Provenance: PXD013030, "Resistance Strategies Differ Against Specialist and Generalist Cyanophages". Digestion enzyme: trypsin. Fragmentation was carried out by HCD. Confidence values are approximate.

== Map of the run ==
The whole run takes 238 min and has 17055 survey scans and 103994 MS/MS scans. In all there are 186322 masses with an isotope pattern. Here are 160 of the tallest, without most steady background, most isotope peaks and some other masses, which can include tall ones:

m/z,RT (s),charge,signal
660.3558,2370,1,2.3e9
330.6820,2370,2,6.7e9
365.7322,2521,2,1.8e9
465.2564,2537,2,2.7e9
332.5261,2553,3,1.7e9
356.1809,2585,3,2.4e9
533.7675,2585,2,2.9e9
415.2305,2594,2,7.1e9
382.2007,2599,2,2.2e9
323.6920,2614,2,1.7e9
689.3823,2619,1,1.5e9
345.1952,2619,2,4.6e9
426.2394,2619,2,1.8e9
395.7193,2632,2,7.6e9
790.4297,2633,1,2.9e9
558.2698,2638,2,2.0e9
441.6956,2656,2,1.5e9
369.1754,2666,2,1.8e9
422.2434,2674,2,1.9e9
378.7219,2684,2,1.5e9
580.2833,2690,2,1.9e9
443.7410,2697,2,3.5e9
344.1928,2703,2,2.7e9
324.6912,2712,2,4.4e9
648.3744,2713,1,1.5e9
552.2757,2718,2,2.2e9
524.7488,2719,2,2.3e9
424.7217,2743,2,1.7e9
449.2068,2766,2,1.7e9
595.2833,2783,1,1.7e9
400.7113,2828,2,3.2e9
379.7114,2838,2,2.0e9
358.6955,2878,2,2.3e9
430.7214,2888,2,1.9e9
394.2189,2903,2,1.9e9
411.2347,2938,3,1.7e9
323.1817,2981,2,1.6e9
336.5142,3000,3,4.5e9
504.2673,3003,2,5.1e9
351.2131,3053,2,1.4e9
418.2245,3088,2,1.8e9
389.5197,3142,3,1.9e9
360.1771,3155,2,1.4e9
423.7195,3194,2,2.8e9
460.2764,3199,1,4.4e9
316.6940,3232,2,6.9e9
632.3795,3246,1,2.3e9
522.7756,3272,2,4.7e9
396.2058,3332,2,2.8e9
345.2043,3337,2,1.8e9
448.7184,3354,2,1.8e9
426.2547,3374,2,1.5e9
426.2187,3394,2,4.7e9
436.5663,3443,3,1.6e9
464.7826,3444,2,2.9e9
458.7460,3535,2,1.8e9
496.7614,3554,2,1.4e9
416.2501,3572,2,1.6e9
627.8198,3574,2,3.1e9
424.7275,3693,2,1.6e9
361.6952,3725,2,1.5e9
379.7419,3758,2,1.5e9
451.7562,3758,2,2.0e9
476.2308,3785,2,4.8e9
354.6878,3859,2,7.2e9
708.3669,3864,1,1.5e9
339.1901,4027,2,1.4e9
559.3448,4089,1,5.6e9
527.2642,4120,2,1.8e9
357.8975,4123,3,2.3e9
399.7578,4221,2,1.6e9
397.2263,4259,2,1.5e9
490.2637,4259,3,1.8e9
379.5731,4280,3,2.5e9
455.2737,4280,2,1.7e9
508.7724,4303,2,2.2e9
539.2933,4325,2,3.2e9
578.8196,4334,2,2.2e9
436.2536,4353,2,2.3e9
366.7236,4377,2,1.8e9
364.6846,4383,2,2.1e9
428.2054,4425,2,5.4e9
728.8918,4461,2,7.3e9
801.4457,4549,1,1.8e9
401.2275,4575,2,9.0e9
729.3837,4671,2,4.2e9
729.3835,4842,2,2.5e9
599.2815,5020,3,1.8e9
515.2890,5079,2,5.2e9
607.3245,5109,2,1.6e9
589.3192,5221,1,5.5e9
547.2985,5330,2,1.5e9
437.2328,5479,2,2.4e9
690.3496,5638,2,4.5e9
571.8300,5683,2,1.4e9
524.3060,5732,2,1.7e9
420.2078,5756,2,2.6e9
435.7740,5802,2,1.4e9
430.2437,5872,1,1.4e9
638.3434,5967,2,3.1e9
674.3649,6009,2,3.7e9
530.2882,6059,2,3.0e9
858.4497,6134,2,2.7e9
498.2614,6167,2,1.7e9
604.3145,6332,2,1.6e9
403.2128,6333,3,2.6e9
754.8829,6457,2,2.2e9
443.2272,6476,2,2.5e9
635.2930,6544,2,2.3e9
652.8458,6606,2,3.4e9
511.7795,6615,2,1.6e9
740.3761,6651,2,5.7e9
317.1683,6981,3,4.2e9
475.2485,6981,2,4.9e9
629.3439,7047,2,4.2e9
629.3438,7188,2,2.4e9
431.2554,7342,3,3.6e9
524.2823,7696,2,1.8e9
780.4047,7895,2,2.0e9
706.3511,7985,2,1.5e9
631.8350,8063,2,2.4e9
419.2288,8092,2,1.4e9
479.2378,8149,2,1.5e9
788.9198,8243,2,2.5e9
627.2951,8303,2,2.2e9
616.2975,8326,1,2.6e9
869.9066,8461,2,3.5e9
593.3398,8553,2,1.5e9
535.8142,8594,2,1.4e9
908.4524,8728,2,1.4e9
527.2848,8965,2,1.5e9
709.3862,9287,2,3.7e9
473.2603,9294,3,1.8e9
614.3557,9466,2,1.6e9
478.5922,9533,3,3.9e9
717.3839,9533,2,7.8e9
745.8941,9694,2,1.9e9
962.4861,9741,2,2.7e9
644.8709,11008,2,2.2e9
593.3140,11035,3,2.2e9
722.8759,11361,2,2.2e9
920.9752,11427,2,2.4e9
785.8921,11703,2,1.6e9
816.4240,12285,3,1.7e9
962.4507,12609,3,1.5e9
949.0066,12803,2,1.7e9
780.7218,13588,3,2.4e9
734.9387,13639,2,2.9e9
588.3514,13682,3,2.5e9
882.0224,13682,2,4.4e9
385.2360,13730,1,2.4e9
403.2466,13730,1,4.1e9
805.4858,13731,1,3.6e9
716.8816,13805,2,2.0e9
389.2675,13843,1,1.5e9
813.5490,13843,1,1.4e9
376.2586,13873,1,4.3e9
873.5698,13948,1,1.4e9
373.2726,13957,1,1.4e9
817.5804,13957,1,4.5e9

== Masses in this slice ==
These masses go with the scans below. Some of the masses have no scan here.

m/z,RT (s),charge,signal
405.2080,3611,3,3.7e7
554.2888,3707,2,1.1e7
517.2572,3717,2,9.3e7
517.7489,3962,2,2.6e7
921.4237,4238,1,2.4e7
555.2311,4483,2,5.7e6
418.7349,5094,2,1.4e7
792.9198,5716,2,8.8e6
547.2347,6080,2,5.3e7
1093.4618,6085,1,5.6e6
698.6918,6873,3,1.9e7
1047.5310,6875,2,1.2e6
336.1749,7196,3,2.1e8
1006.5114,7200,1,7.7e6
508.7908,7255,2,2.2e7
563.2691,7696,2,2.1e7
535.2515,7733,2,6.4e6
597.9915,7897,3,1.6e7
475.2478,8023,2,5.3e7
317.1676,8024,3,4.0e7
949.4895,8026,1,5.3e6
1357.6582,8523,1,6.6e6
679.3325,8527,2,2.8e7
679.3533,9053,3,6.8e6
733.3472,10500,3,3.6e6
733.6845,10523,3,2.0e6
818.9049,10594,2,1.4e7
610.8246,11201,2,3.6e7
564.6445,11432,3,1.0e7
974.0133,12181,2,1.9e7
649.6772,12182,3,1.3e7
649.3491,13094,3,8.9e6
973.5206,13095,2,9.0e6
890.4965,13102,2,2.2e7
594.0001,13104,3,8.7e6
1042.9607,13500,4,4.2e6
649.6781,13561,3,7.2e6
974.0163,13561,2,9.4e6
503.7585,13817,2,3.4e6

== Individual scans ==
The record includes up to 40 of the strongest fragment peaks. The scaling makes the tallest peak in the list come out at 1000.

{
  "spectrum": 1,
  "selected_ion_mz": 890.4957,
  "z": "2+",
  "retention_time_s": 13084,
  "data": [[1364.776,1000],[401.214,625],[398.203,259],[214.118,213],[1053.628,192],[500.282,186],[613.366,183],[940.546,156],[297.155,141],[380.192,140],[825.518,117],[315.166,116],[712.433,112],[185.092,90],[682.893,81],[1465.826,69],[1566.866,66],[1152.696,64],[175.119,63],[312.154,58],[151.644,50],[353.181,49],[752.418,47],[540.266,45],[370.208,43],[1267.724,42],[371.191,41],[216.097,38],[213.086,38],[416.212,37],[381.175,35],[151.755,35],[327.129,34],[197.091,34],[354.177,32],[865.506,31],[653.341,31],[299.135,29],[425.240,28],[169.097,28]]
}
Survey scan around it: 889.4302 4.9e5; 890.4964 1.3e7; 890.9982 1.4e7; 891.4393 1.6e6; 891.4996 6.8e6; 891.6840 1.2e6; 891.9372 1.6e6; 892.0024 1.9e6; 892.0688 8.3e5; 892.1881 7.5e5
Possible peptides:
- VNTTPDVLDLVLVPER [confident]
Marked peaks: y(1) 175.119 | int(PD-CO) 185.092 | b(2)-NH3 197.091 | int(PD) 213.086 | b(2) 214.118 | int(NT) 216.097 | b(3)-H2O 297.155 | int(PDV) 312.154 | b(3) 315.166 | b(4)-H2O 398.203 | y(3) 401.214 | b(4) 416.212 | int(PDVL) 425.240 | y(4) 500.282 | int(PDVLD) 540.266 | y(5) 613.366 | y(12) 2+ 682.893 | y(6) 712.433 | y(7) 825.518 | y(8) 940.546 | y(9) 1053.628 | y(10) 1152.696 | y(11) 1267.724 | y(12) 1364.776 | y(13) 1465.826 | y(14) 1566.866

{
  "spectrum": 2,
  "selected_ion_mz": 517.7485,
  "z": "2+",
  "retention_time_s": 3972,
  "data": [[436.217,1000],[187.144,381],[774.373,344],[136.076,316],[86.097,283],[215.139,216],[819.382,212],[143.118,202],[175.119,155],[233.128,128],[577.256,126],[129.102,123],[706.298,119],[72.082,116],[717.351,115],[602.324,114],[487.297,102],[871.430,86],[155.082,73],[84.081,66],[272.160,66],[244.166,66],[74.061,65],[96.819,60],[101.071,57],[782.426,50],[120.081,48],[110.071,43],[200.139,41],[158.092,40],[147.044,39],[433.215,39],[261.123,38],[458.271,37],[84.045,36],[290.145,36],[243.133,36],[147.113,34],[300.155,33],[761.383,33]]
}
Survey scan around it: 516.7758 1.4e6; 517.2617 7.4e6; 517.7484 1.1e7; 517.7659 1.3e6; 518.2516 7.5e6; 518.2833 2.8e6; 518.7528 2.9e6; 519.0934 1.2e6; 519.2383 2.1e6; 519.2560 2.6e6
Possible peptides:
- YPGN(+0.98)DAIQR [confident]
Marked peaks: imm Q-NH3 84.045 | imm L/I 86.097 | imm Q 101.071 | imm Y 136.076 | int(PG) 155.082 | y(1)-NH3 158.092 | y(1) 175.119 | a(2) 233.128 | b(2) 261.123 | int(DAI) 300.155 | y(8) 2+ 436.217 | y(4) 487.297 | y(5) 602.324 | y(6) 717.351 | y(7) 774.373 | y(8) 871.430

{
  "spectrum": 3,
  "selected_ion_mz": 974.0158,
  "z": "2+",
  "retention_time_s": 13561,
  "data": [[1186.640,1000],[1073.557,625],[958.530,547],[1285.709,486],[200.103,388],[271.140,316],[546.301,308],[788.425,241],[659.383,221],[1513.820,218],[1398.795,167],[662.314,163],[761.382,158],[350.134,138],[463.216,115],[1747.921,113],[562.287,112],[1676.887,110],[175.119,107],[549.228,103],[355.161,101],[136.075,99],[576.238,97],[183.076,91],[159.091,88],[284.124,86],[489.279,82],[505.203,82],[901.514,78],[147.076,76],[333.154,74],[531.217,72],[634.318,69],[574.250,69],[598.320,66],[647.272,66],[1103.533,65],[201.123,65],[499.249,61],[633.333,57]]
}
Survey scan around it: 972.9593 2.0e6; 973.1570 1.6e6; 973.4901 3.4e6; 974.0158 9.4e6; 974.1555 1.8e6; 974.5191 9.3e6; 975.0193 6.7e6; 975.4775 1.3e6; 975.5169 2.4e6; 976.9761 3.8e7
Possible peptides:
- AQAYDLVLN(+0.98)GLELGGGSLR [confident]
Marked peaks: imm Y 136.075 | y(1) 175.119 | b(2)-NH3 183.076 | b(2) 200.103 | int(SL) 201.123 | b(3) 271.140 | int(AYD) 350.134 | int(AYDL) 463.216 | y(5) 489.279 | b(5)-H2O 531.217 | y(6) 546.301 | b(5) 549.228 | a(6) 634.318 | y(7) 659.383 | b(6) 662.314 | b(7) 761.382 | y(8) 788.425 | y(9) 901.514 | y(10) 958.530 | y(11) 1073.557 | y(12) 1186.640 | y(13) 1285.709 | y(14) 1398.795 | y(15) 1513.820 | y(16) 1676.887 | y(17) 1747.921

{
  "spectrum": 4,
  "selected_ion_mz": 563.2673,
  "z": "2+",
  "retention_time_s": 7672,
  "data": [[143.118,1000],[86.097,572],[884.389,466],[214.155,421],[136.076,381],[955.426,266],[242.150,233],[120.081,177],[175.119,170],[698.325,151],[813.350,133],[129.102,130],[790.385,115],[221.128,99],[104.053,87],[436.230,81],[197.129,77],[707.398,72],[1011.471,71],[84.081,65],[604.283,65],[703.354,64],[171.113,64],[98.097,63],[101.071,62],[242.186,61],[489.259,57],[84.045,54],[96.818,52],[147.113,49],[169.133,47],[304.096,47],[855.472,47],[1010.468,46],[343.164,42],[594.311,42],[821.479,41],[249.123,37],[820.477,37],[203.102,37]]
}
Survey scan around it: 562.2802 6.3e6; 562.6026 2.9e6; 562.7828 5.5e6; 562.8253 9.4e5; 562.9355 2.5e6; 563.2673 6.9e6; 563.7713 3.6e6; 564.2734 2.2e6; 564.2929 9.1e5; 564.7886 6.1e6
Possible peptides:
- (+57.02)-IAADFDNFR [probable]
Marked peaks: imm L/I 86.097 | imm F 120.081 | a(1) 143.118 | b(1) 171.113 | y(1) 175.119 | a(2) 214.155 | b(2) 242.150 | y(3) 436.230 | y(5) 698.325 | y(6) 813.350 | y(7) 884.389 | y(8) 955.426

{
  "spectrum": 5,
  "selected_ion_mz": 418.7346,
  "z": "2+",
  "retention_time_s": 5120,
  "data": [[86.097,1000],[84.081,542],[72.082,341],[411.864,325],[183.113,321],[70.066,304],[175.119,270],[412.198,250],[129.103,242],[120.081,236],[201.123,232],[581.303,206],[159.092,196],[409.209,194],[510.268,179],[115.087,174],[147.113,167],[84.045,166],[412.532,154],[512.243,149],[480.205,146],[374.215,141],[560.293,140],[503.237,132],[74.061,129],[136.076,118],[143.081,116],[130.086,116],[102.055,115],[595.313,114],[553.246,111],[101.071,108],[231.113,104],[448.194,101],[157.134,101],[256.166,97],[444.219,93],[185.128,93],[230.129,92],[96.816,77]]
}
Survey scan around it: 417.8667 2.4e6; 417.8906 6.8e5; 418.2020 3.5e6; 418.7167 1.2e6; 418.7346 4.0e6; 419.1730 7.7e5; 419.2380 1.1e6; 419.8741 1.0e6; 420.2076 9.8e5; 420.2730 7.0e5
Possible peptides:
- AALASFTR [confident]
Marked peaks: imm T 74.061 | imm L/I 86.097 | a(2) 115.087 | imm F 120.081 | b(2) 143.081 | y(1) 175.119 | b(3) 256.166 | y(7)-H2O 2+ 374.215 | y(4) 510.268 | y(5) 581.303

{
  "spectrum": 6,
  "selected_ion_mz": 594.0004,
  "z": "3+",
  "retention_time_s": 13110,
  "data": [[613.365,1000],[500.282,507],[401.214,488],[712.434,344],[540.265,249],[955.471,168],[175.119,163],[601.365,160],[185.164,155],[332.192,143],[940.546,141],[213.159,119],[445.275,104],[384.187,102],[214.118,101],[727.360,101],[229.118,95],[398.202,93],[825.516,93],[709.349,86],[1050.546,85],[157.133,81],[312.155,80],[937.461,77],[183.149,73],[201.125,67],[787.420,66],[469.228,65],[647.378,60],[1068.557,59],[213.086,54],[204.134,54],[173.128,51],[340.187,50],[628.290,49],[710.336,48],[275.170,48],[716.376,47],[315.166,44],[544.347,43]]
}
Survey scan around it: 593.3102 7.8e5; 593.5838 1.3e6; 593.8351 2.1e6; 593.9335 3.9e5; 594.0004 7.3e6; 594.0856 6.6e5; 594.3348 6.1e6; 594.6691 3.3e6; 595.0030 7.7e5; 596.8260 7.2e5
The same neutral mass as scan 1, at another charge and at about the same time. Recurring here: that scan's b(3), y(1), y(3), y(4), y(5), y(6), y(7) and y(8).
Possible peptides:
- VNTTPDVLDLVLVPER [confident]
Marked peaks: y(1) 175.119 | int(VL-CO) 185.164 | int(LD-CO) 201.125 | int(PD) 213.086 | int(VL) 213.159 | b(2) 214.118 | int(LD) 229.118 | int(PDV) 312.155 | b(3) 315.166 | y(3)-NH3 384.187 | b(4)-H2O 398.202 | y(3) 401.214 | y(4) 500.282 | int(PDVLD) 540.265 | y(5) 613.365 | b(6) 628.290 | b(7)-H2O 709.349 | b(7)-NH3 710.336 | y(6) 712.434 | b(7) 727.360 | y(7) 825.516 | b(9)-H2O 937.461 | y(8) 940.546 | b(9) 955.471 | b(10)-H2O 1050.546 | b(10) 1068.557

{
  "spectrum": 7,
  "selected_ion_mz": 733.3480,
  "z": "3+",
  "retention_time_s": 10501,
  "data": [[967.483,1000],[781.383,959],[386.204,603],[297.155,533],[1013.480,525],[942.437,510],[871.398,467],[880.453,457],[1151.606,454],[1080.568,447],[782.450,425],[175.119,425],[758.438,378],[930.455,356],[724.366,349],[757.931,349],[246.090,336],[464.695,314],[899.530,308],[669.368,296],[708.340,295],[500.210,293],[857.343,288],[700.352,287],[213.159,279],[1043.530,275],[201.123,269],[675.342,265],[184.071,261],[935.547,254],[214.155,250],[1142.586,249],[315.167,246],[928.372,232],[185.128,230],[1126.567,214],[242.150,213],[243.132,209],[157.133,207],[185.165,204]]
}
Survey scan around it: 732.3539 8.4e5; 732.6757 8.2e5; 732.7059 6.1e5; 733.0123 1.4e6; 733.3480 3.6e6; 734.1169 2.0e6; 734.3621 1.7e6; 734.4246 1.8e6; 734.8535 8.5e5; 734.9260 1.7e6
Possible peptides:
- RGADLVGLPENFAFM(+15.99)GEDSR at M+1 [possible]
- RGADLVGLPEN(+0.98)FAFM(+15.99)GEDSR [unlikely]
Marked peaks, assuming the first: y(1) 175.119 | y(8) 2+ 464.695 | b(7) 669.368 | b(8) 782.450 | y(7) 857.343 | y(8) 928.372

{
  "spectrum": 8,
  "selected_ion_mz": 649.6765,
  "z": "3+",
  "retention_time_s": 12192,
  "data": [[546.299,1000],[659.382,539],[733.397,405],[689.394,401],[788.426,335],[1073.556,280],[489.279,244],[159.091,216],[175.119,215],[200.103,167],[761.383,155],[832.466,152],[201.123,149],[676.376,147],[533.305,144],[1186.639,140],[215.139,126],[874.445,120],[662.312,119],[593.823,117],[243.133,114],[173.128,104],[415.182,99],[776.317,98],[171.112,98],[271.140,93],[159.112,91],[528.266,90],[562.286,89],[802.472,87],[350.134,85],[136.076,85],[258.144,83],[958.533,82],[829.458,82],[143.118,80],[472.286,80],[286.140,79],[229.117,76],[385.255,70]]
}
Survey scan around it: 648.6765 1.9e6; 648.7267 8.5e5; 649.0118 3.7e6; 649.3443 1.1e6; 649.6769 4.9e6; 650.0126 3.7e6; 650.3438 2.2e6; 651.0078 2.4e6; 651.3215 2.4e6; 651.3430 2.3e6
The same neutral mass as scan 3, at another charge, but 23 min earlier. Shared peaks include scan 3's y(1), y(5), y(6), y(7), y(8), y(10), y(11) and y(12).
Possible peptides:
- AQAYDLVLN(+0.98)GLELGGGSLR [confident]
Marked peaks: imm Y 136.076 | int(GL-CO) 143.118 | int(GL) 171.112 | int(SL-CO) 173.128 | y(1) 175.119 | b(2) 200.103 | int(SL) 201.123 | int(LE-CO) 215.139 | int(DL) 229.117 | int(LE) 243.133 | int(GSL) 258.144 | b(3) 271.140 | int(LN(+0.98)G) 286.140 | int(AYD) 350.134 | int(N(+0.98)GLE) 415.182 | y(5) 489.279 | y(6) 546.299 | y(12) 2+ 593.823 | y(7) 659.382 | b(6) 662.312 | b(7) 761.383 | y(8) 788.426 | y(10) 958.533 | y(11) 1073.556 | y(12) 1186.639

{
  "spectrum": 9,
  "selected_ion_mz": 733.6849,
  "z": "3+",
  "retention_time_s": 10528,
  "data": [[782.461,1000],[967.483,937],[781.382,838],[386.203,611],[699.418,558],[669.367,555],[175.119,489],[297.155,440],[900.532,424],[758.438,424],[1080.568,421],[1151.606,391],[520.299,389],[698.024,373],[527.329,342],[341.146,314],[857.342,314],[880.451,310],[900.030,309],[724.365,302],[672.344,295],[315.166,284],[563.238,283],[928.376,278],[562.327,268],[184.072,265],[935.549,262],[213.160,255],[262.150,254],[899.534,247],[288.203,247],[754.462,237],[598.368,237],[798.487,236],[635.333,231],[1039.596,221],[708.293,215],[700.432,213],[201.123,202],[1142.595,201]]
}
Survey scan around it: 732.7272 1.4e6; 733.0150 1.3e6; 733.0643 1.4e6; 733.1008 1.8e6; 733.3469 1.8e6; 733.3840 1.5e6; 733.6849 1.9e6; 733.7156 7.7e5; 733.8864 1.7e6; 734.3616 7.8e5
Possible peptides:
- RGADLVGLPENFAFM(+15.99)GEDSR at M+2 [probable]
Marked peaks: y(1) 175.119 | y(2) 262.150 | int(PEN) 341.146 | y(5) 563.238 | b(12) 2+ 635.333 | b(7) 669.367 | y(12) 2+ 708.293 | b(8) 782.461 | y(7) 857.342 | y(8) 928.376

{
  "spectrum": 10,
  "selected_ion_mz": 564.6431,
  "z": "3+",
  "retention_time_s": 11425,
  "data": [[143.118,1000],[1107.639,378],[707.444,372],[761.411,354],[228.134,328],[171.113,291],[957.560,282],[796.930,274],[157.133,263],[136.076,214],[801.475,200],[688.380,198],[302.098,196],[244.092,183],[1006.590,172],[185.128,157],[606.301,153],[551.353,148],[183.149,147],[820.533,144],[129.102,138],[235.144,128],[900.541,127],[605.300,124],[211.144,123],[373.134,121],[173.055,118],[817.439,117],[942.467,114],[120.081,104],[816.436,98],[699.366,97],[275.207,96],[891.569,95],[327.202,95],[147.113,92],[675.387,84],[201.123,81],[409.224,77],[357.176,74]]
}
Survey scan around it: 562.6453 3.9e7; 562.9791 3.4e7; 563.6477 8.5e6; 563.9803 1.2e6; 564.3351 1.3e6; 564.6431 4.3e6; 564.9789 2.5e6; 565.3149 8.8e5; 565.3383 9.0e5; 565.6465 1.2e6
Possible peptides:
- VAGDEITDAIGVYLKK [confident]
Marked peaks: y(1)-H2O 129.102 | imm Y 136.076 | a(2) 143.118 | y(1) 147.113 | int(AI-CO) 157.133 | b(2) 171.113 | int(GD) 173.055 | int(AI) 185.128 | b(3) 228.134 | int(AGD) 244.092 | y(2) 275.207 | int(GDE) 302.098 | int(DAIG) 357.176 | int(AGDE) 373.134 | y(4) 551.353 | y(12) 2+ 675.387 | y(6) 707.444 | y(14) 2+ 761.411 | y(15) 2+ 796.930 | y(7) 820.533 | y(8) 891.569 | y(9) 1006.590 | y(10) 1107.639

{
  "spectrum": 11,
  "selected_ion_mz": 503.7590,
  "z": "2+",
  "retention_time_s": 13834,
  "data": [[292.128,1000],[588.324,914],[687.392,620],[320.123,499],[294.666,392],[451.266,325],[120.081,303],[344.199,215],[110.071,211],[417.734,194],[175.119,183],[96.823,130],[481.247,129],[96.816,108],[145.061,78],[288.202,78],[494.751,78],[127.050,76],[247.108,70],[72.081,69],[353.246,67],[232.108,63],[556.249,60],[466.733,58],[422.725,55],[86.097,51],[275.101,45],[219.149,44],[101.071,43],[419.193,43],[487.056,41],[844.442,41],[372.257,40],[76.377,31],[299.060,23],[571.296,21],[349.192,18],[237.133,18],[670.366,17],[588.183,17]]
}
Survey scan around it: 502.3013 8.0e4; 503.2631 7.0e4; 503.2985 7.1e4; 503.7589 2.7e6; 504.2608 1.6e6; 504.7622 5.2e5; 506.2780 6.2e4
Possible peptides:
- (+57.02)-DFVHYLR [likely]
- D(+57.02)FVHYLR [unlikely]
Marked peaks, assuming the first: imm V 72.081 | imm L/I 86.097 | imm H 110.071 | imm F 120.081 | a(1) 145.061 | y(1) 175.119 | int(VH) 237.133 | y(2) 288.202 | a(2) 292.128 | y(4) 2+ 294.666 | b(2) 320.123 | y(5) 2+ 344.199 | y(6) 2+ 417.734 | b(3) 419.193 | y(3) 451.266 | p-H2O 2+ 494.751 | b(4) 556.249 | y(4)-NH3 571.296 | y(4) 588.324 | y(5)-NH3 670.366 | y(5) 687.392

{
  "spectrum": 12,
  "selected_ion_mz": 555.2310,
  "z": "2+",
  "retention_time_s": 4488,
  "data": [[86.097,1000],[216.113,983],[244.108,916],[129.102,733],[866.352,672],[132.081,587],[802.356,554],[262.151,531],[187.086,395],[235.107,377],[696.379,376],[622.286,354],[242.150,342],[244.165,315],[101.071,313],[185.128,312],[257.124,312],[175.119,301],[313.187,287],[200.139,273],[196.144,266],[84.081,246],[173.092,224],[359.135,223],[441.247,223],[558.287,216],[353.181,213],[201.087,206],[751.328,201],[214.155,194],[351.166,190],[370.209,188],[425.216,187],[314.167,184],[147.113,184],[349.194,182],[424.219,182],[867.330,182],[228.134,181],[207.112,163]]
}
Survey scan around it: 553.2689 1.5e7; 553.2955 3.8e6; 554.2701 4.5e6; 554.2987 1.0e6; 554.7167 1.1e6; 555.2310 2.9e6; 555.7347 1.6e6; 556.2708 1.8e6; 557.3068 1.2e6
Possible peptides:
- GWDEGVDGM(+15.99)K [confident]
Marked peaks: imm K-NH3 84.081 | y(1)-H2O 129.102 | y(1) 147.113 | a(2) 216.113 | b(2) 244.108 | y(3) 351.166 | b(3) 359.135 | y(6)-CH4SO 558.287 | y(6) 622.286 | y(7) 751.328 | y(8)-CH4SO 802.356 | y(8) 866.352

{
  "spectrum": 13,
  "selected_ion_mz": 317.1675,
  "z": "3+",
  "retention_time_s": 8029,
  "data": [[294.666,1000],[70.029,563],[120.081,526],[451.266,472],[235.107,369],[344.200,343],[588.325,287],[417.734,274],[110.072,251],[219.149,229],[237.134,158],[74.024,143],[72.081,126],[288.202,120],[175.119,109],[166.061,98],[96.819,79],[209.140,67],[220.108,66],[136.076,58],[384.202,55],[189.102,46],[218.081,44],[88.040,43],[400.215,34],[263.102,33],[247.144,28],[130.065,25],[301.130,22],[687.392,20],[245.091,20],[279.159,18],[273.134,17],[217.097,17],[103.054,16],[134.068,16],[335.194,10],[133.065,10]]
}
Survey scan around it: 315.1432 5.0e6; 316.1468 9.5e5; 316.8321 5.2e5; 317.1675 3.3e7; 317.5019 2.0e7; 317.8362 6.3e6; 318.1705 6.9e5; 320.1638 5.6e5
Possible peptides:
- DFVHYLR [confident]
Marked peaks: imm V 72.081 | a(1) 88.040 | imm H 110.072 | imm F 120.081 | imm Y 136.076 | y(1) 175.119 | int(VH-CO) 209.140 | int(FV-CO) 219.149 | a(2) 235.107 | int(VH) 237.134 | b(2)-H2O 245.091 | int(FV) 247.144 | b(2) 263.102 | int(HY-CO) 273.134 | y(2) 288.202 | y(4) 2+ 294.666 | int(HY) 301.130 | y(5) 2+ 344.200 | int(FVH) 384.202 | y(6) 2+ 417.734 | y(3) 451.266 | y(4) 588.325 | y(5) 687.392

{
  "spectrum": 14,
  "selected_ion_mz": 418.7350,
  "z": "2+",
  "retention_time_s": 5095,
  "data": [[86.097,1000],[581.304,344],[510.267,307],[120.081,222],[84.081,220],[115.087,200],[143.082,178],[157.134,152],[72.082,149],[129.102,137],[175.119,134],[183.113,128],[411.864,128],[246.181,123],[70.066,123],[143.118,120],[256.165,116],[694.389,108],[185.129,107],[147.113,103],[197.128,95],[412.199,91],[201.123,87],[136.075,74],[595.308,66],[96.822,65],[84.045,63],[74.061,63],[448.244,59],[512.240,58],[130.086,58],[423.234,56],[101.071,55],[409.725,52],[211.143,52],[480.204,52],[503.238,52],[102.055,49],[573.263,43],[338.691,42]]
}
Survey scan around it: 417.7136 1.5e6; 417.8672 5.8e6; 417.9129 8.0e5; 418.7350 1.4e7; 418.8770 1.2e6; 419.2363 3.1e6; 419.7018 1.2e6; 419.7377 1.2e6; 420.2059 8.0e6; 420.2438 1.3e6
The same precursor as scan 5 and at about the same time. The peaks in common include scan 5's b(2), b(3), y(1), y(4) and y(5).
Possible peptides:
- AALASFTR [confident]
Marked peaks: imm T 74.061 | imm L/I 86.097 | a(2) 115.087 | imm F 120.081 | b(2) 143.082 | int(AL-CO) 157.134 | y(1) 175.119 | int(AL) 185.129 | b(3) 256.165 | y(6)-H2O 2+ 338.691 | p-H2O 2+ 409.725 | y(3) 423.234 | y(4) 510.267 | y(5) 581.304 | y(6) 694.389

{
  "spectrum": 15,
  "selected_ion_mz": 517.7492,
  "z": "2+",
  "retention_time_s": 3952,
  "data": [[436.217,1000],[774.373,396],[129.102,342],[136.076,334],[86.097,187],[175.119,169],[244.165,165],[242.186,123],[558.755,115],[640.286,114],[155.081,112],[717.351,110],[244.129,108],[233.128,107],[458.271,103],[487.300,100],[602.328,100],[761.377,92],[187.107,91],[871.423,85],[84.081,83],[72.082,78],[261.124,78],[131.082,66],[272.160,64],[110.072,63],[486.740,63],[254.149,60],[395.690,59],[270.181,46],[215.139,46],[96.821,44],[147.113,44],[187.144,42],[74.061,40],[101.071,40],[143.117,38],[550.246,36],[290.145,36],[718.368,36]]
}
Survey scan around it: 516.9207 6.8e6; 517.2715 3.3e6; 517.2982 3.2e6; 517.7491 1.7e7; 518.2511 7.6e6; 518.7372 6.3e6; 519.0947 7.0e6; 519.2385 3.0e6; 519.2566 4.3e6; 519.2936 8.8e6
The same precursor as scan 2 and at about the same time. Shared peaks include that scan's b(2), y(1), y(4), y(5), y(6), y(7), y(8) and y(8) 2+.
Possible peptides:
- YPGN(+0.98)DAIQR [confident]
Marked peaks: imm L/I 86.097 | imm Q 101.071 | imm Y 136.076 | int(PG) 155.081 | y(1) 175.119 | a(2) 233.128 | b(2) 261.124 | a(3) 290.145 | y(8) 2+ 436.217 | y(4) 487.300 | y(5) 602.328 | y(6) 717.351 | y(7) 774.373 | y(8) 871.423

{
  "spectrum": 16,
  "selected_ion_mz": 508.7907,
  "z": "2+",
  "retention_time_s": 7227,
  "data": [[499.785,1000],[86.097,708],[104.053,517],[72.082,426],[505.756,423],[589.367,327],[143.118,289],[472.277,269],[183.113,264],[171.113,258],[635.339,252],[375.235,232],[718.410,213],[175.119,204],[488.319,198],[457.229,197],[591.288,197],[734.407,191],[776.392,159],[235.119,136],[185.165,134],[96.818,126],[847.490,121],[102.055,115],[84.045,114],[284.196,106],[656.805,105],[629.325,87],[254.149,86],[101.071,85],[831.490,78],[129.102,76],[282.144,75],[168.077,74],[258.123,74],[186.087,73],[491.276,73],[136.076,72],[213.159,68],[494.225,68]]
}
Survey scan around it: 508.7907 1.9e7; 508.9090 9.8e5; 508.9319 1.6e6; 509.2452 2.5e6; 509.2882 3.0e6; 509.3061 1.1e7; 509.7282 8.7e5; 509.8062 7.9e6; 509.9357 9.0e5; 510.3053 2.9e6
Possible peptides:
- QGLETLSLR [confident]
Marked peaks: imm E-H2O 84.045 | imm L/I 86.097 | a(1) 101.071 | imm E 102.055 | b(2)-H2O 168.077 | y(1) 175.119 | b(2) 186.087 | b(3)-NH3 282.144 | y(3) 375.235 | y(4) 488.319 | p-H2O 2+ 499.785 | y(5) 589.367 | y(6) 718.410 | y(7) 831.490

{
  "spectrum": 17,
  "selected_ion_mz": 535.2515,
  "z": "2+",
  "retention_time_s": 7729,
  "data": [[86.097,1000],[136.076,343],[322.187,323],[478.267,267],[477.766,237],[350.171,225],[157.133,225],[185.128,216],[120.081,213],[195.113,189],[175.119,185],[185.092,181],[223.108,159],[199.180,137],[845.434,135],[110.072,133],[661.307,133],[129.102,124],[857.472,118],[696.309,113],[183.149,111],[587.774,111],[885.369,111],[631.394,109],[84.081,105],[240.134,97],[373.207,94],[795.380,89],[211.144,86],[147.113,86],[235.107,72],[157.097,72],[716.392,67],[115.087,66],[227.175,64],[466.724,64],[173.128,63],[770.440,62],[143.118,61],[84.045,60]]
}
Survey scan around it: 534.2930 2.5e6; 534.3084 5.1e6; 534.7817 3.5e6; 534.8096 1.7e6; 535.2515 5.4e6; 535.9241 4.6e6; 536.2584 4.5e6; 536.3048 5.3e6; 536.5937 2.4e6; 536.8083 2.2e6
Possible peptides:
- IAADFDN(+0.98)FR [unlikely]
Marked peaks: imm L/I 86.097 | imm F 120.081 | a(2) 157.133 | y(1) 175.119 | b(2) 185.128 | y(2) 322.187 | y(7) 885.369

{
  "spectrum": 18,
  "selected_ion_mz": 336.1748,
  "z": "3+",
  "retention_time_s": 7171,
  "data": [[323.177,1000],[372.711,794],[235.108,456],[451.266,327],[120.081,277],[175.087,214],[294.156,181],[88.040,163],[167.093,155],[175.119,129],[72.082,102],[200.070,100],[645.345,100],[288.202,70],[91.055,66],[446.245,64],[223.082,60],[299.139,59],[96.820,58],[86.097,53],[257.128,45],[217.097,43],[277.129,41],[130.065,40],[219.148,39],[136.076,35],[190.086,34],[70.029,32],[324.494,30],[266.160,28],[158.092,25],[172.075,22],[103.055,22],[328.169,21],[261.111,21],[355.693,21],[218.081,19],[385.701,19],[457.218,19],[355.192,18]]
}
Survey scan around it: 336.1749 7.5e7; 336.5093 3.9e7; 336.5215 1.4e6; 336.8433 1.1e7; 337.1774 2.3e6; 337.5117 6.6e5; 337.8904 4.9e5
Compared with scan 13, this peptide measures about 57.02 Da heavier. Shared peaks include that scan's y(1), y(2) and y(3). Shifted by that mass, divided by the ion's charge: that scan's y(4) to 645.345, y(4) 2+ to 323.177, y(5) 2+ to 372.711, y(6) 2+ to 446.245.
Possible peptides:
- DFVH(+57.02)YLR [probable]
Marked peaks: imm V 72.082 | imm L/I 86.097 | a(1) 88.040 | imm F 120.081 | imm Y 136.076 | y(1)-NH3 158.092 | y(1) 175.119 | a(2) 235.108 | int(VH(+57.02)-CO) 266.160 | y(2) 288.202 | int(VH(+57.02)) 294.156 | y(4) 2+ 323.177 | y(5) 2+ 372.711 | y(6) 2+ 446.245 | y(3) 451.266 | int(VH(+57.02)Y) 457.218 | y(4) 645.345

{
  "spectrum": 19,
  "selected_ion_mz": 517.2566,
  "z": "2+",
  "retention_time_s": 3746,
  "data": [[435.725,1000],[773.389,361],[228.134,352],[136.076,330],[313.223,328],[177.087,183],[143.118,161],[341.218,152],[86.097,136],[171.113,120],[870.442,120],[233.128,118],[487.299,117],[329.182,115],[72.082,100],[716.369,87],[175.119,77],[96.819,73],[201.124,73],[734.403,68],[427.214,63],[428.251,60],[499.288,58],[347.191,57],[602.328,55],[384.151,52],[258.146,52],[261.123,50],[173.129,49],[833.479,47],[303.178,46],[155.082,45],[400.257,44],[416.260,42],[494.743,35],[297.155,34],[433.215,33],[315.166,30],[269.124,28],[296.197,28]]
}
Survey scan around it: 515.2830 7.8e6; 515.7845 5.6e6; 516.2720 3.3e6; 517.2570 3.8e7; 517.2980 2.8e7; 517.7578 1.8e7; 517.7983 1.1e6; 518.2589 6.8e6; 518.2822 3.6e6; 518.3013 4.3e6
Against scan 2, this peptide measures about 0.98 Da lighter. The peaks in common include that scan's b(2), y(1), y(4) and y(5). Shifted by that mass, divided by the ion's charge: that scan's y(6) to 716.369, y(7) to 773.389, y(8) to 870.442, y(8) 2+ to 435.725.
Possible peptides:
- YPGNDAIQR [confident]
Marked peaks: imm L/I 86.097 | imm Y 136.076 | int(PG) 155.082 | y(1) 175.119 | a(2) 233.128 | b(2) 261.123 | int(PGN) 269.124 | y(2) 303.178 | int(PGND) 384.151 | y(3) 416.260 | y(8)-NH3 2+ 427.214 | y(8) 2+ 435.725 | y(4) 487.299 | y(5) 602.328 | y(6) 716.369 | y(7) 773.389 | y(8) 870.442

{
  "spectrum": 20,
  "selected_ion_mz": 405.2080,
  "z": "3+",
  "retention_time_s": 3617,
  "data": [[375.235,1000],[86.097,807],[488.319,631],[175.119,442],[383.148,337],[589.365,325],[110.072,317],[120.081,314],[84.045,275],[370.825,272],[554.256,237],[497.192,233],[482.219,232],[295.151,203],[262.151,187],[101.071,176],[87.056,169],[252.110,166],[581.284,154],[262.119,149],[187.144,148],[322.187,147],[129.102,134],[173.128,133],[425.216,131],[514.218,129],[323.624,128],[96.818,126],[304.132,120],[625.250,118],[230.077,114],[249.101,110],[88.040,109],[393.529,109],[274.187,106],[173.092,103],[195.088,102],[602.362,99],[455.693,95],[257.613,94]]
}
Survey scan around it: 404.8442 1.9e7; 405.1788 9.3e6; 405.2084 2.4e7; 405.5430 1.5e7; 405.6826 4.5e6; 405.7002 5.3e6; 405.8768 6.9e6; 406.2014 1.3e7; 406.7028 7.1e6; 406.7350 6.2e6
Possible peptides:
- HGGMNQTITVR [confident]
Marked peaks: imm Q-NH3 84.045 | imm L/I 86.097 | imm N 87.056 | imm Q 101.071 | imm H 110.072 | y(1) 175.119 | b(2) 195.088 | b(5) 2+ 249.101 | b(3) 252.110 | y(2) 274.187 | y(3) 375.235 | b(4) 383.148 | y(4) 488.319 | b(5) 497.192 | y(5) 589.365 | b(6) 625.250

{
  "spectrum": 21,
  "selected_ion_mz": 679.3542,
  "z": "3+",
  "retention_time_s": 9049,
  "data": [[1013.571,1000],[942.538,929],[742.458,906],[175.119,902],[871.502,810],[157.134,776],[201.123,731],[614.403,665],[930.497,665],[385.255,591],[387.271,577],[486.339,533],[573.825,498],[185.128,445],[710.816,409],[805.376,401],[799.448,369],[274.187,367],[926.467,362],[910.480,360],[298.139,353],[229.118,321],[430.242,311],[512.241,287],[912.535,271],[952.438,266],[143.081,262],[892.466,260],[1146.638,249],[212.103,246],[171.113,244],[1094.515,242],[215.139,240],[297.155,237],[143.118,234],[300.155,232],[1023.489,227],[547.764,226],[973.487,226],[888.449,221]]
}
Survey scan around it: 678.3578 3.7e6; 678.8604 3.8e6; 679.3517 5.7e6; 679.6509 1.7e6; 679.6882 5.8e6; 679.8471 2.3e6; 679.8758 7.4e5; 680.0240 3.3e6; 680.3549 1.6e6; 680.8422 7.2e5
Possible peptides:
- ALTDKEM(+15.99)FAAAEQQVLVR [confident]
Marked peaks: int(AA) 143.081 | a(2) 157.134 | y(1) 175.119 | b(2) 185.128 | int(LT) 215.139 | y(2) 274.187 | y(3) 387.271 | y(4) 486.339 | b(9) 2+ 512.241 | b(10) 2+ 547.764 | y(5) 614.403 | y(6) 742.458 | b(7) 805.376 | y(7) 871.502 | b(8)-CH4SO 888.449 | y(16) 2+ 926.467 | y(8) 942.538 | b(8) 952.438 | y(9) 1013.571 | b(9) 1023.489 | b(10) 1094.515

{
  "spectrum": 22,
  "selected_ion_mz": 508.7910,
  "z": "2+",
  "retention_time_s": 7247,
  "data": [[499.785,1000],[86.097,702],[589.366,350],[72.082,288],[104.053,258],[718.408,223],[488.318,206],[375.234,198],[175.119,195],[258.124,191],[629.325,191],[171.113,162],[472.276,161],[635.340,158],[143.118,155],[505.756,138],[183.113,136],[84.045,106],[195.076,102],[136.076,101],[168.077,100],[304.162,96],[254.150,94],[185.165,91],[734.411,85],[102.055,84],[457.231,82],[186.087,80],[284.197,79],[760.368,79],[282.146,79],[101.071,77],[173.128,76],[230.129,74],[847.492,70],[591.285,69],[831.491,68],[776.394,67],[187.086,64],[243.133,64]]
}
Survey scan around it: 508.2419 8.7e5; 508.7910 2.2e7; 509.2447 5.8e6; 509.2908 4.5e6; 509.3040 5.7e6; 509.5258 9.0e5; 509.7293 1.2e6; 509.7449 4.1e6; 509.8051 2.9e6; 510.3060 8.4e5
The same precursor as scan 16 and at about the same time. Recurring here: scan 16's b(2), y(1), y(3), y(4), y(5), y(6) and y(7).
Possible peptides:
- QGLETLSLR [confident]
Marked peaks: imm E-H2O 84.045 | imm L/I 86.097 | a(1) 101.071 | imm E 102.055 | int(GL-CO) 143.118 | b(2)-H2O 168.077 | int(GL) 171.113 | y(1) 175.119 | b(2) 186.087 | int(LE) 243.133 | b(3)-NH3 282.146 | y(3) 375.234 | y(4) 488.318 | p-H2O 2+ 499.785 | y(5) 589.366 | y(6) 718.408 | y(7) 831.491

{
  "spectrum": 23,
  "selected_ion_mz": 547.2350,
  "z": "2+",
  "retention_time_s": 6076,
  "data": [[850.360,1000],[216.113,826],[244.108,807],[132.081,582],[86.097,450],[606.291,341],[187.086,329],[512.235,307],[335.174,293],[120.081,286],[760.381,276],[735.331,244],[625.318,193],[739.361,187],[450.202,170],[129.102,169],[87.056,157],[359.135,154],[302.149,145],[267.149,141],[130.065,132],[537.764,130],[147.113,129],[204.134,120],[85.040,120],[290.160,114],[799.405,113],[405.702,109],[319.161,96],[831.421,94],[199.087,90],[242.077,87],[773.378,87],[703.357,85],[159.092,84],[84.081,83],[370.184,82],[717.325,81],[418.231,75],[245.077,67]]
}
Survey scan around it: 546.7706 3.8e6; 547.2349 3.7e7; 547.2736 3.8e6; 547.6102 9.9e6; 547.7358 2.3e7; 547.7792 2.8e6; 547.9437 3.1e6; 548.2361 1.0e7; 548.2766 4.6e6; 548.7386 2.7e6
Relative to scan 12, the neutral mass is about 15.99 Da lighter. Recurring here: that scan's b(2), b(3) and y(1). Moved by the same mass: scan 12's y(3) to 335.174, y(6) to 606.291, y(7) to 735.331, y(8) to 850.360.
Possible peptides:
- GWDEGVDGMK [confident]
Marked peaks: imm K-NH3 84.081 | y(1)-H2O 129.102 | y(1) 147.113 | imm W 159.092 | a(2) 216.113 | b(2) 244.108 | int(DE) 245.077 | y(3) 335.174 | b(3) 359.135 | y(4) 450.202 | y(6) 606.291 | y(7)-H2O 717.325 | y(7) 735.331 | y(8) 850.360

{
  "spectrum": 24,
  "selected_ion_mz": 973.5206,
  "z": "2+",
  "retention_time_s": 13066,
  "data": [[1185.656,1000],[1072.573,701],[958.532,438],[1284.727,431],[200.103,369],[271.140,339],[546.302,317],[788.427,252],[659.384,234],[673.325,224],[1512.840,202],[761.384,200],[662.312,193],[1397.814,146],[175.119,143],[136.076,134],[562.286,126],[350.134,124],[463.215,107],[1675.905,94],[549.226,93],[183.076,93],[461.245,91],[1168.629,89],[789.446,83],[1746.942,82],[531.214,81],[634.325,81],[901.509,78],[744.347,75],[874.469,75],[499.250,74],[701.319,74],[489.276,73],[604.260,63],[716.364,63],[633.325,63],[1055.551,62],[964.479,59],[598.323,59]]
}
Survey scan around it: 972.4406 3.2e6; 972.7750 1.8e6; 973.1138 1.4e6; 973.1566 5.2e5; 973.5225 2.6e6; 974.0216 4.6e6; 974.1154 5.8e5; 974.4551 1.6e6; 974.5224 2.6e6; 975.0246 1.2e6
Relative to scan 8, this peptide measures about 0.98 Da lighter. Shared peaks include scan 8's b(6), b(7), y(1), y(5), y(6), y(7), y(8) and y(10). Shifted by that mass: scan 8's y(11) to 1072.573, y(12) to 1185.656.
Possible peptides:
- AQAYDLVLNGLELGGGSLR [confident]
Marked peaks: imm Y 136.076 | y(1) 175.119 | b(2)-NH3 183.076 | b(2) 200.103 | b(3) 271.140 | int(AYD) 350.134 | int(AYDL) 463.215 | y(5) 489.276 | b(5)-H2O 531.214 | y(6) 546.302 | b(5) 549.226 | y(7) 659.384 | b(6) 662.312 | b(7)-NH3 744.347 | b(7) 761.384 | y(8) 788.427 | b(8) 874.469 | y(9) 901.509 | y(10) 958.532 | y(11)-NH3 1055.551 | y(11) 1072.573 | y(12)-NH3 1168.629 | y(12) 1185.656 | y(13) 1284.727 | y(14) 1397.814 | y(15) 1512.840 | y(16) 1675.905 | y(17) 1746.942

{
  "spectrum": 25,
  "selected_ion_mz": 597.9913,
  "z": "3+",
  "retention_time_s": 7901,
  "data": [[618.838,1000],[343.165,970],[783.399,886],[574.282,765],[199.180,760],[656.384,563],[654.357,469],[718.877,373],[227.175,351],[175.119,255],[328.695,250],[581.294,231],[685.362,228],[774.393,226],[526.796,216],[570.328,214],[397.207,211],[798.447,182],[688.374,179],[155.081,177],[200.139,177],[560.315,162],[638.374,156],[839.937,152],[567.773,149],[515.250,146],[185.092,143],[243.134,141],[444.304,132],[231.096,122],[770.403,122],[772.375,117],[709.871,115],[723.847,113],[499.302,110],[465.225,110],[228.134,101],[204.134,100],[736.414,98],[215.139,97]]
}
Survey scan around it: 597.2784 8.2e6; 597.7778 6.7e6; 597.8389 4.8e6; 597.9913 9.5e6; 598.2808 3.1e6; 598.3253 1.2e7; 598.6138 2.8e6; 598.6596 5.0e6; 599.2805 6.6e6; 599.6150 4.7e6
Possible peptides:
- LLEEAPSPALDPDLRR [confident]
Marked peaks: y(1) 175.119 | int(PS) 185.092 | a(2) 199.180 | int(LE-CO) 215.139 | b(2) 227.175 | int(LE) 243.134 | y(5) 2+ 328.695 | int(PALD) 397.207 | y(3) 444.304 | y(9) 2+ 526.796 | int(PSPALD) 581.294 | y(11) 2+ 618.838 | y(5)-H2O 638.374 | y(12) 2+ 654.357 | y(5) 656.384 | y(13)-H2O 2+ 709.871 | y(13) 2+ 718.877 | y(14)-H2O 2+ 774.393 | y(14) 2+ 783.399 | y(15) 2+ 839.937

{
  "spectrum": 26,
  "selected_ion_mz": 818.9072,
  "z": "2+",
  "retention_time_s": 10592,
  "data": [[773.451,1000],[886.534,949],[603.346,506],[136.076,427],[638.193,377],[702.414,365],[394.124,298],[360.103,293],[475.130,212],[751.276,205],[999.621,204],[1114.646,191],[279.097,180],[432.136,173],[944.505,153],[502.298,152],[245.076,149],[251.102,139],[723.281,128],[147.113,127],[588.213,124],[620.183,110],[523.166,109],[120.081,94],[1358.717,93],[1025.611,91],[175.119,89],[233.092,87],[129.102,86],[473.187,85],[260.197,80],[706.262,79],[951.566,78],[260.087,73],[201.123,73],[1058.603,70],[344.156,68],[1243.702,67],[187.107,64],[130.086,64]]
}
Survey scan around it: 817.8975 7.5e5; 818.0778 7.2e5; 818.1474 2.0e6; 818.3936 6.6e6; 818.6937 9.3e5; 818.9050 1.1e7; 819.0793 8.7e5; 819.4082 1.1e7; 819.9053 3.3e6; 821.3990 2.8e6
Possible peptides:
- YDDEDIIAVTNQLK [confident]
Marked peaks: y(1)-H2O 129.102 | y(1)-NH3 130.086 | imm Y 136.076 | y(1) 147.113 | int(VT) 201.123 | int(DE) 245.076 | a(2) 251.102 | y(2) 260.197 | b(2) 279.097 | int(TNQ) 344.156 | int(DDE) 360.103 | b(3) 394.124 | int(DEDI) 473.187 | int(DDED) 475.130 | y(4) 502.298 | b(4) 523.166 | y(5) 603.346 | b(5)-H2O 620.183 | b(5) 638.193 | y(6) 702.414 | a(6) 723.281 | b(6) 751.276 | y(7) 773.451 | y(8) 886.534 | y(9) 999.621 | y(10) 1114.646 | y(12) 1358.717

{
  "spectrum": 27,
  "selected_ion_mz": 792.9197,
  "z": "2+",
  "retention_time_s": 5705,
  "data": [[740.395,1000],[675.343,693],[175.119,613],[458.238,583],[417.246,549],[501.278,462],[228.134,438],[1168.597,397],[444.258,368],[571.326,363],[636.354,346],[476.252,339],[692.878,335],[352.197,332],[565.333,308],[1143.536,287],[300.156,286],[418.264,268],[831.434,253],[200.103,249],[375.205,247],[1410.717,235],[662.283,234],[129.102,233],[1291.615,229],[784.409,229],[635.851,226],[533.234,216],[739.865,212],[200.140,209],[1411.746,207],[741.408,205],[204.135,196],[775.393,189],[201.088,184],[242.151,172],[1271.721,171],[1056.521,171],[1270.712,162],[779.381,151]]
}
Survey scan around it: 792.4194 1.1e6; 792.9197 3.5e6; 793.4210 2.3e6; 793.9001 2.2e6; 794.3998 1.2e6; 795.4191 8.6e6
Possible peptides:
- AEVIVAANREDLER [probable]
Marked peaks: y(1) 175.119 | b(2) 201.088 | int(VAA) 242.151 | b(3) 300.156 | y(3) 417.246 | b(6)-H2O 565.333 | y(12) 2+ 692.878 | p-NH3 2+ 784.409 | b(11) 1168.597 | b(13) 1410.717

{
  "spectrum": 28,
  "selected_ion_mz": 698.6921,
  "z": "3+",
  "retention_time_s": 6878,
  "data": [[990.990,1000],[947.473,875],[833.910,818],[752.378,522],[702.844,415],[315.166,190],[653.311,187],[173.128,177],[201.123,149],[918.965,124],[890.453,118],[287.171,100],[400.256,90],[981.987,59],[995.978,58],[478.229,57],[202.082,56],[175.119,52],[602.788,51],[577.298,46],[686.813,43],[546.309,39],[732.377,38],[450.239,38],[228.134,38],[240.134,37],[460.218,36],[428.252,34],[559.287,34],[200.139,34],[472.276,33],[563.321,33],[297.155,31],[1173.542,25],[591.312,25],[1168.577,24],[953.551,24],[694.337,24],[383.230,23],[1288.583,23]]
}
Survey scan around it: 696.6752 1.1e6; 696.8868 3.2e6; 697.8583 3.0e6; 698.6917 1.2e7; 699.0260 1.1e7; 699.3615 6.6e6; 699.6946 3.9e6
Possible peptides:
- ISGGLYVVTASQGEGESQRR [confident]
Marked peaks: a(2) 173.128 | y(1) 175.119 | b(2) 201.123 | int(SGG) 202.082 | int(GGL) 228.134 | b(3)-H2O 240.134 | a(4) 287.171 | b(4)-H2O 297.155 | b(4) 315.166 | a(5) 400.256 | b(5) 428.252 | y(4) 546.309 | a(6) 563.321 | b(6) 591.312 | y(11) 2+ 602.788 | y(12) 2+ 653.311 | y(13)-NH3 2+ 694.337 | y(13) 2+ 702.844 | y(6) 732.377 | y(14) 2+ 752.378 | y(15) 2+ 833.910 | y(16) 2+ 890.453 | y(17) 2+ 918.965 | y(18) 2+ 947.473 | y(19)-H2O 2+ 981.987 | y(19) 2+ 990.990 | y(12)-NH3 1288.583

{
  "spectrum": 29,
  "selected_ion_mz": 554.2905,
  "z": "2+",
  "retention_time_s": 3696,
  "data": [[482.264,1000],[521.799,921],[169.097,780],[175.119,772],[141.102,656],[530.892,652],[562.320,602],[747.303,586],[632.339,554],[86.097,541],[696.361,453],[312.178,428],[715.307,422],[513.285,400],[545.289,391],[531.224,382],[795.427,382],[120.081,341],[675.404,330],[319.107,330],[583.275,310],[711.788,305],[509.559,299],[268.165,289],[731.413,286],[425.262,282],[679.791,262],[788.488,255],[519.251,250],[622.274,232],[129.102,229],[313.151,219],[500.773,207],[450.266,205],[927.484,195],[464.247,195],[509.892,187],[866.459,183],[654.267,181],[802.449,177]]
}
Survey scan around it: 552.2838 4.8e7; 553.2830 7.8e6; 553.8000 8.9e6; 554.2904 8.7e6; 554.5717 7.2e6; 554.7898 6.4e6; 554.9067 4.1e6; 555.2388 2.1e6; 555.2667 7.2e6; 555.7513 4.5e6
Possible peptides:
- GSPAVLTTSM(+15.99)K [confident]
Marked peaks: imm L/I 86.097 | y(1)-H2O 129.102 | int(PAV) 268.165 | b(4) 313.151 | y(9)-CH4SO 2+ 450.266 | y(9) 2+ 482.264 | p-H2O 2+ 545.289 | y(5) 583.275 | y(6) 696.361 | y(7) 795.427 | y(8) 866.459

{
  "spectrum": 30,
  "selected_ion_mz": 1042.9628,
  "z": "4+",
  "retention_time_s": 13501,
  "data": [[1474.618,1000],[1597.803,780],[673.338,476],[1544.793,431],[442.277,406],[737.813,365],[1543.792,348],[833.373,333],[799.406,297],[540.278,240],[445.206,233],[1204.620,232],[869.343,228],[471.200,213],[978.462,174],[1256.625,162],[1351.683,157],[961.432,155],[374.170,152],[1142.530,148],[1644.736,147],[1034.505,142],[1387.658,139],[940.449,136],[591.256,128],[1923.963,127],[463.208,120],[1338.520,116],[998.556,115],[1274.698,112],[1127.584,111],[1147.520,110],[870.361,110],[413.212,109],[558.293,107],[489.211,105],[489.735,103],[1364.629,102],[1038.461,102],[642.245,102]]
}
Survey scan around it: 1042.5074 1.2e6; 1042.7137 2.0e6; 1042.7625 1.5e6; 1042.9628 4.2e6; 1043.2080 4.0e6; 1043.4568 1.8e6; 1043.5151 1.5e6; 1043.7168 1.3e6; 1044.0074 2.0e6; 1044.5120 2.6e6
Possible peptides:
- VC(+57.02)SMIYDPAEGDPDSGIVAGTPFEAIPDDWQC(+57.02)PIC(+57.02)GAR at M+2 [possible]
Marked peaks: int(PFE) 374.170 | int(PFEA) 445.206 | y(4) 463.208 | int(PFEAI) 558.293 | b(5) 591.256 | y(6) 673.338 | y(12) 2+ 737.813 | y(7) 833.373 | b(7) 869.343 | y(8) 961.432 | y(9) 1147.520 | b(12) 1338.520 | y(12) 1474.618

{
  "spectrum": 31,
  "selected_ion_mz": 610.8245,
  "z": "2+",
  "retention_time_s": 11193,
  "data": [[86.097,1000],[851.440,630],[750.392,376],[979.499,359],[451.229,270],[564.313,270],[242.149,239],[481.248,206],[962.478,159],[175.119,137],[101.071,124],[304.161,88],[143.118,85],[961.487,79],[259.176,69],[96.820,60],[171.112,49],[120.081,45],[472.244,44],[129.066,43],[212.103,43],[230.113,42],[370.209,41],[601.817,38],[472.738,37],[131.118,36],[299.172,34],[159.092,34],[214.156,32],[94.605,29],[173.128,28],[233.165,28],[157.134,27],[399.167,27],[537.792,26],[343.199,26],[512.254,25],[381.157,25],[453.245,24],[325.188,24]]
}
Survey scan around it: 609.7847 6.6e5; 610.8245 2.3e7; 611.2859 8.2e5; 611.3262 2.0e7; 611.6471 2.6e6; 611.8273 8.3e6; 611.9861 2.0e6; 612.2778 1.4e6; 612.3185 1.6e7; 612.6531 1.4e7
Possible peptides:
- AGIQTWLFER [confident]
Marked peaks: imm L/I 86.097 | a(2) 101.071 | imm F 120.081 | b(2) 129.066 | int(GI-CO) 143.118 | imm W 159.092 | int(GI) 171.112 | y(1) 175.119 | int(QT-H2O) 212.103 | a(3) 214.156 | int(QT) 230.113 | b(3) 242.149 | int(GIQ) 299.172 | y(2) 304.161 | int(IQT-H2O) 325.188 | int(IQT) 343.199 | b(4) 370.209 | y(3) 451.229 | b(5)-H2O 453.245 | y(7)-H2O 2+ 481.248 | y(8)-H2O 2+ 537.792 | y(4) 564.313 | p-H2O 2+ 601.817 | y(5) 750.392 | y(6) 851.440 | y(7)-H2O 961.487 | y(7)-NH3 962.478 | y(7) 979.499

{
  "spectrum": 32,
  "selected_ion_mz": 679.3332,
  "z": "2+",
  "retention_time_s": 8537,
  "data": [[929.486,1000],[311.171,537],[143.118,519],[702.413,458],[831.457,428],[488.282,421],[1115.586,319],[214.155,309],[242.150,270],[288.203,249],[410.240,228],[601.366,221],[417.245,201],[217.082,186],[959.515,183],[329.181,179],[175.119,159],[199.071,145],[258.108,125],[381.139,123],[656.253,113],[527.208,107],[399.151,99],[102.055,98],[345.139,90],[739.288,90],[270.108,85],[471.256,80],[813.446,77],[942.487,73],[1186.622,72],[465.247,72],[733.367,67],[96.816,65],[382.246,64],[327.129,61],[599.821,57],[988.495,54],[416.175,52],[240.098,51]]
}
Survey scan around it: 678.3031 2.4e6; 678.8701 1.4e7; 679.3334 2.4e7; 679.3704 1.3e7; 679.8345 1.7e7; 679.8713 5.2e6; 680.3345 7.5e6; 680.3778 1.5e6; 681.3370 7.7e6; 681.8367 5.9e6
Possible peptides:
- (-17.03)-QASEQETLAELR [confident]
Marked peaks: imm E 102.055 | y(1) 175.119 | int(SE-H2O) 199.071 | int(SE) 217.082 | int(EQ-H2O) 240.098 | int(EQ) 258.108 | b(3) 270.108 | y(2) 288.203 | int(SEQ-H2O) 327.129 | int(SEQ) 345.139 | b(4)-H2O 381.139 | b(4) 399.151 | int(ASEQ) 416.175 | y(3) 417.245 | y(4)-NH3 471.256 | y(4) 488.282 | b(5) 527.208 | y(5) 601.366 | b(6) 656.253 | y(6) 702.413 | b(7)-H2O 739.288 | y(7)-H2O 813.446 | y(7) 831.457 | y(8)-NH3 942.487 | y(8) 959.515

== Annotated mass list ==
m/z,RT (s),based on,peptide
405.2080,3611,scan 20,HGGMNQTITVR
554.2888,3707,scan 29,GSPAVLTTSM(+15.99)K
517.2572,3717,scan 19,YPGNDAIQR
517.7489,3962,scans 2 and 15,YPGN(+0.98)DAIQR
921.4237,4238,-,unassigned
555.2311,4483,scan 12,GWDEGVDGM(+15.99)K
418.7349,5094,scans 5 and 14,AALASFTR
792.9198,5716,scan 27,AEVIVAANREDLER
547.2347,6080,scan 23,GWDEGVDGMK
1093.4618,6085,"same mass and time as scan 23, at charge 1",GWDEGVDGMK
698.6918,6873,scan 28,ISGGLYVVTASQGEGESQRR
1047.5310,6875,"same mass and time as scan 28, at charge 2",ISGGLYVVTASQGEGESQRR
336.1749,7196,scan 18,DFVH(+57.02)YLR
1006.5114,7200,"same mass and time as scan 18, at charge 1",DFVH(+57.02)YLR
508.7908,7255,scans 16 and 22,QGLETLSLR
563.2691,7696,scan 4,(+57.02)-IAADFDNFR
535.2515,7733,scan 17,IAADFDN(+0.98)FR (only a guess)
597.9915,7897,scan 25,LLEEAPSPALDPDLRR
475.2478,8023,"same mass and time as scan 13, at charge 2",DFVHYLR
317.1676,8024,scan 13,DFVHYLR
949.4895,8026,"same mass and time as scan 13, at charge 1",DFVHYLR
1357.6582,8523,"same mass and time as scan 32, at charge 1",(-17.03)-QASEQETLAELR
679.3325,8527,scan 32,(-17.03)-QASEQETLAELR
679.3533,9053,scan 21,ALTDKEM(+15.99)FAAAEQQVLVR
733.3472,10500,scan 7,RGADLVGLPENFAFM(+15.99)GEDSR at M+1 (only a guess)
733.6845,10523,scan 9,RGADLVGLPENFAFM(+15.99)GEDSR at M+2
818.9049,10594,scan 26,YDDEDIIAVTNQLK
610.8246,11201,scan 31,AGIQTWLFER
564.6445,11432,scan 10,VAGDEITDAIGVYLKK
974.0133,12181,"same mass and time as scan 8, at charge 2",AQAYDLVLN(+0.98)GLELGGGSLR
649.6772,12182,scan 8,AQAYDLVLN(+0.98)GLELGGGSLR
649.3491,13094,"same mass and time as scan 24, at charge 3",AQAYDLVLNGLELGGGSLR
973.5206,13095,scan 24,AQAYDLVLNGLELGGGSLR
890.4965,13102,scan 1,VNTTPDVLDLVLVPER
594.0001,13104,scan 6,VNTTPDVLDLVLVPER
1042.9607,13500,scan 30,VC(+57.02)SMIYDPAEGDPDSGIVAGTPFEAIPDDWQC(+57.02)PIC(+57.02)GAR at M+2 (uncertain)
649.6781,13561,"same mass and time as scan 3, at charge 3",AQAYDLVLN(+0.98)GLELGGGSLR
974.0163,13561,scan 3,AQAYDLVLN(+0.98)GLELGGGSLR
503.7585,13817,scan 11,(+57.02)-DFVHYLR (site uncertain)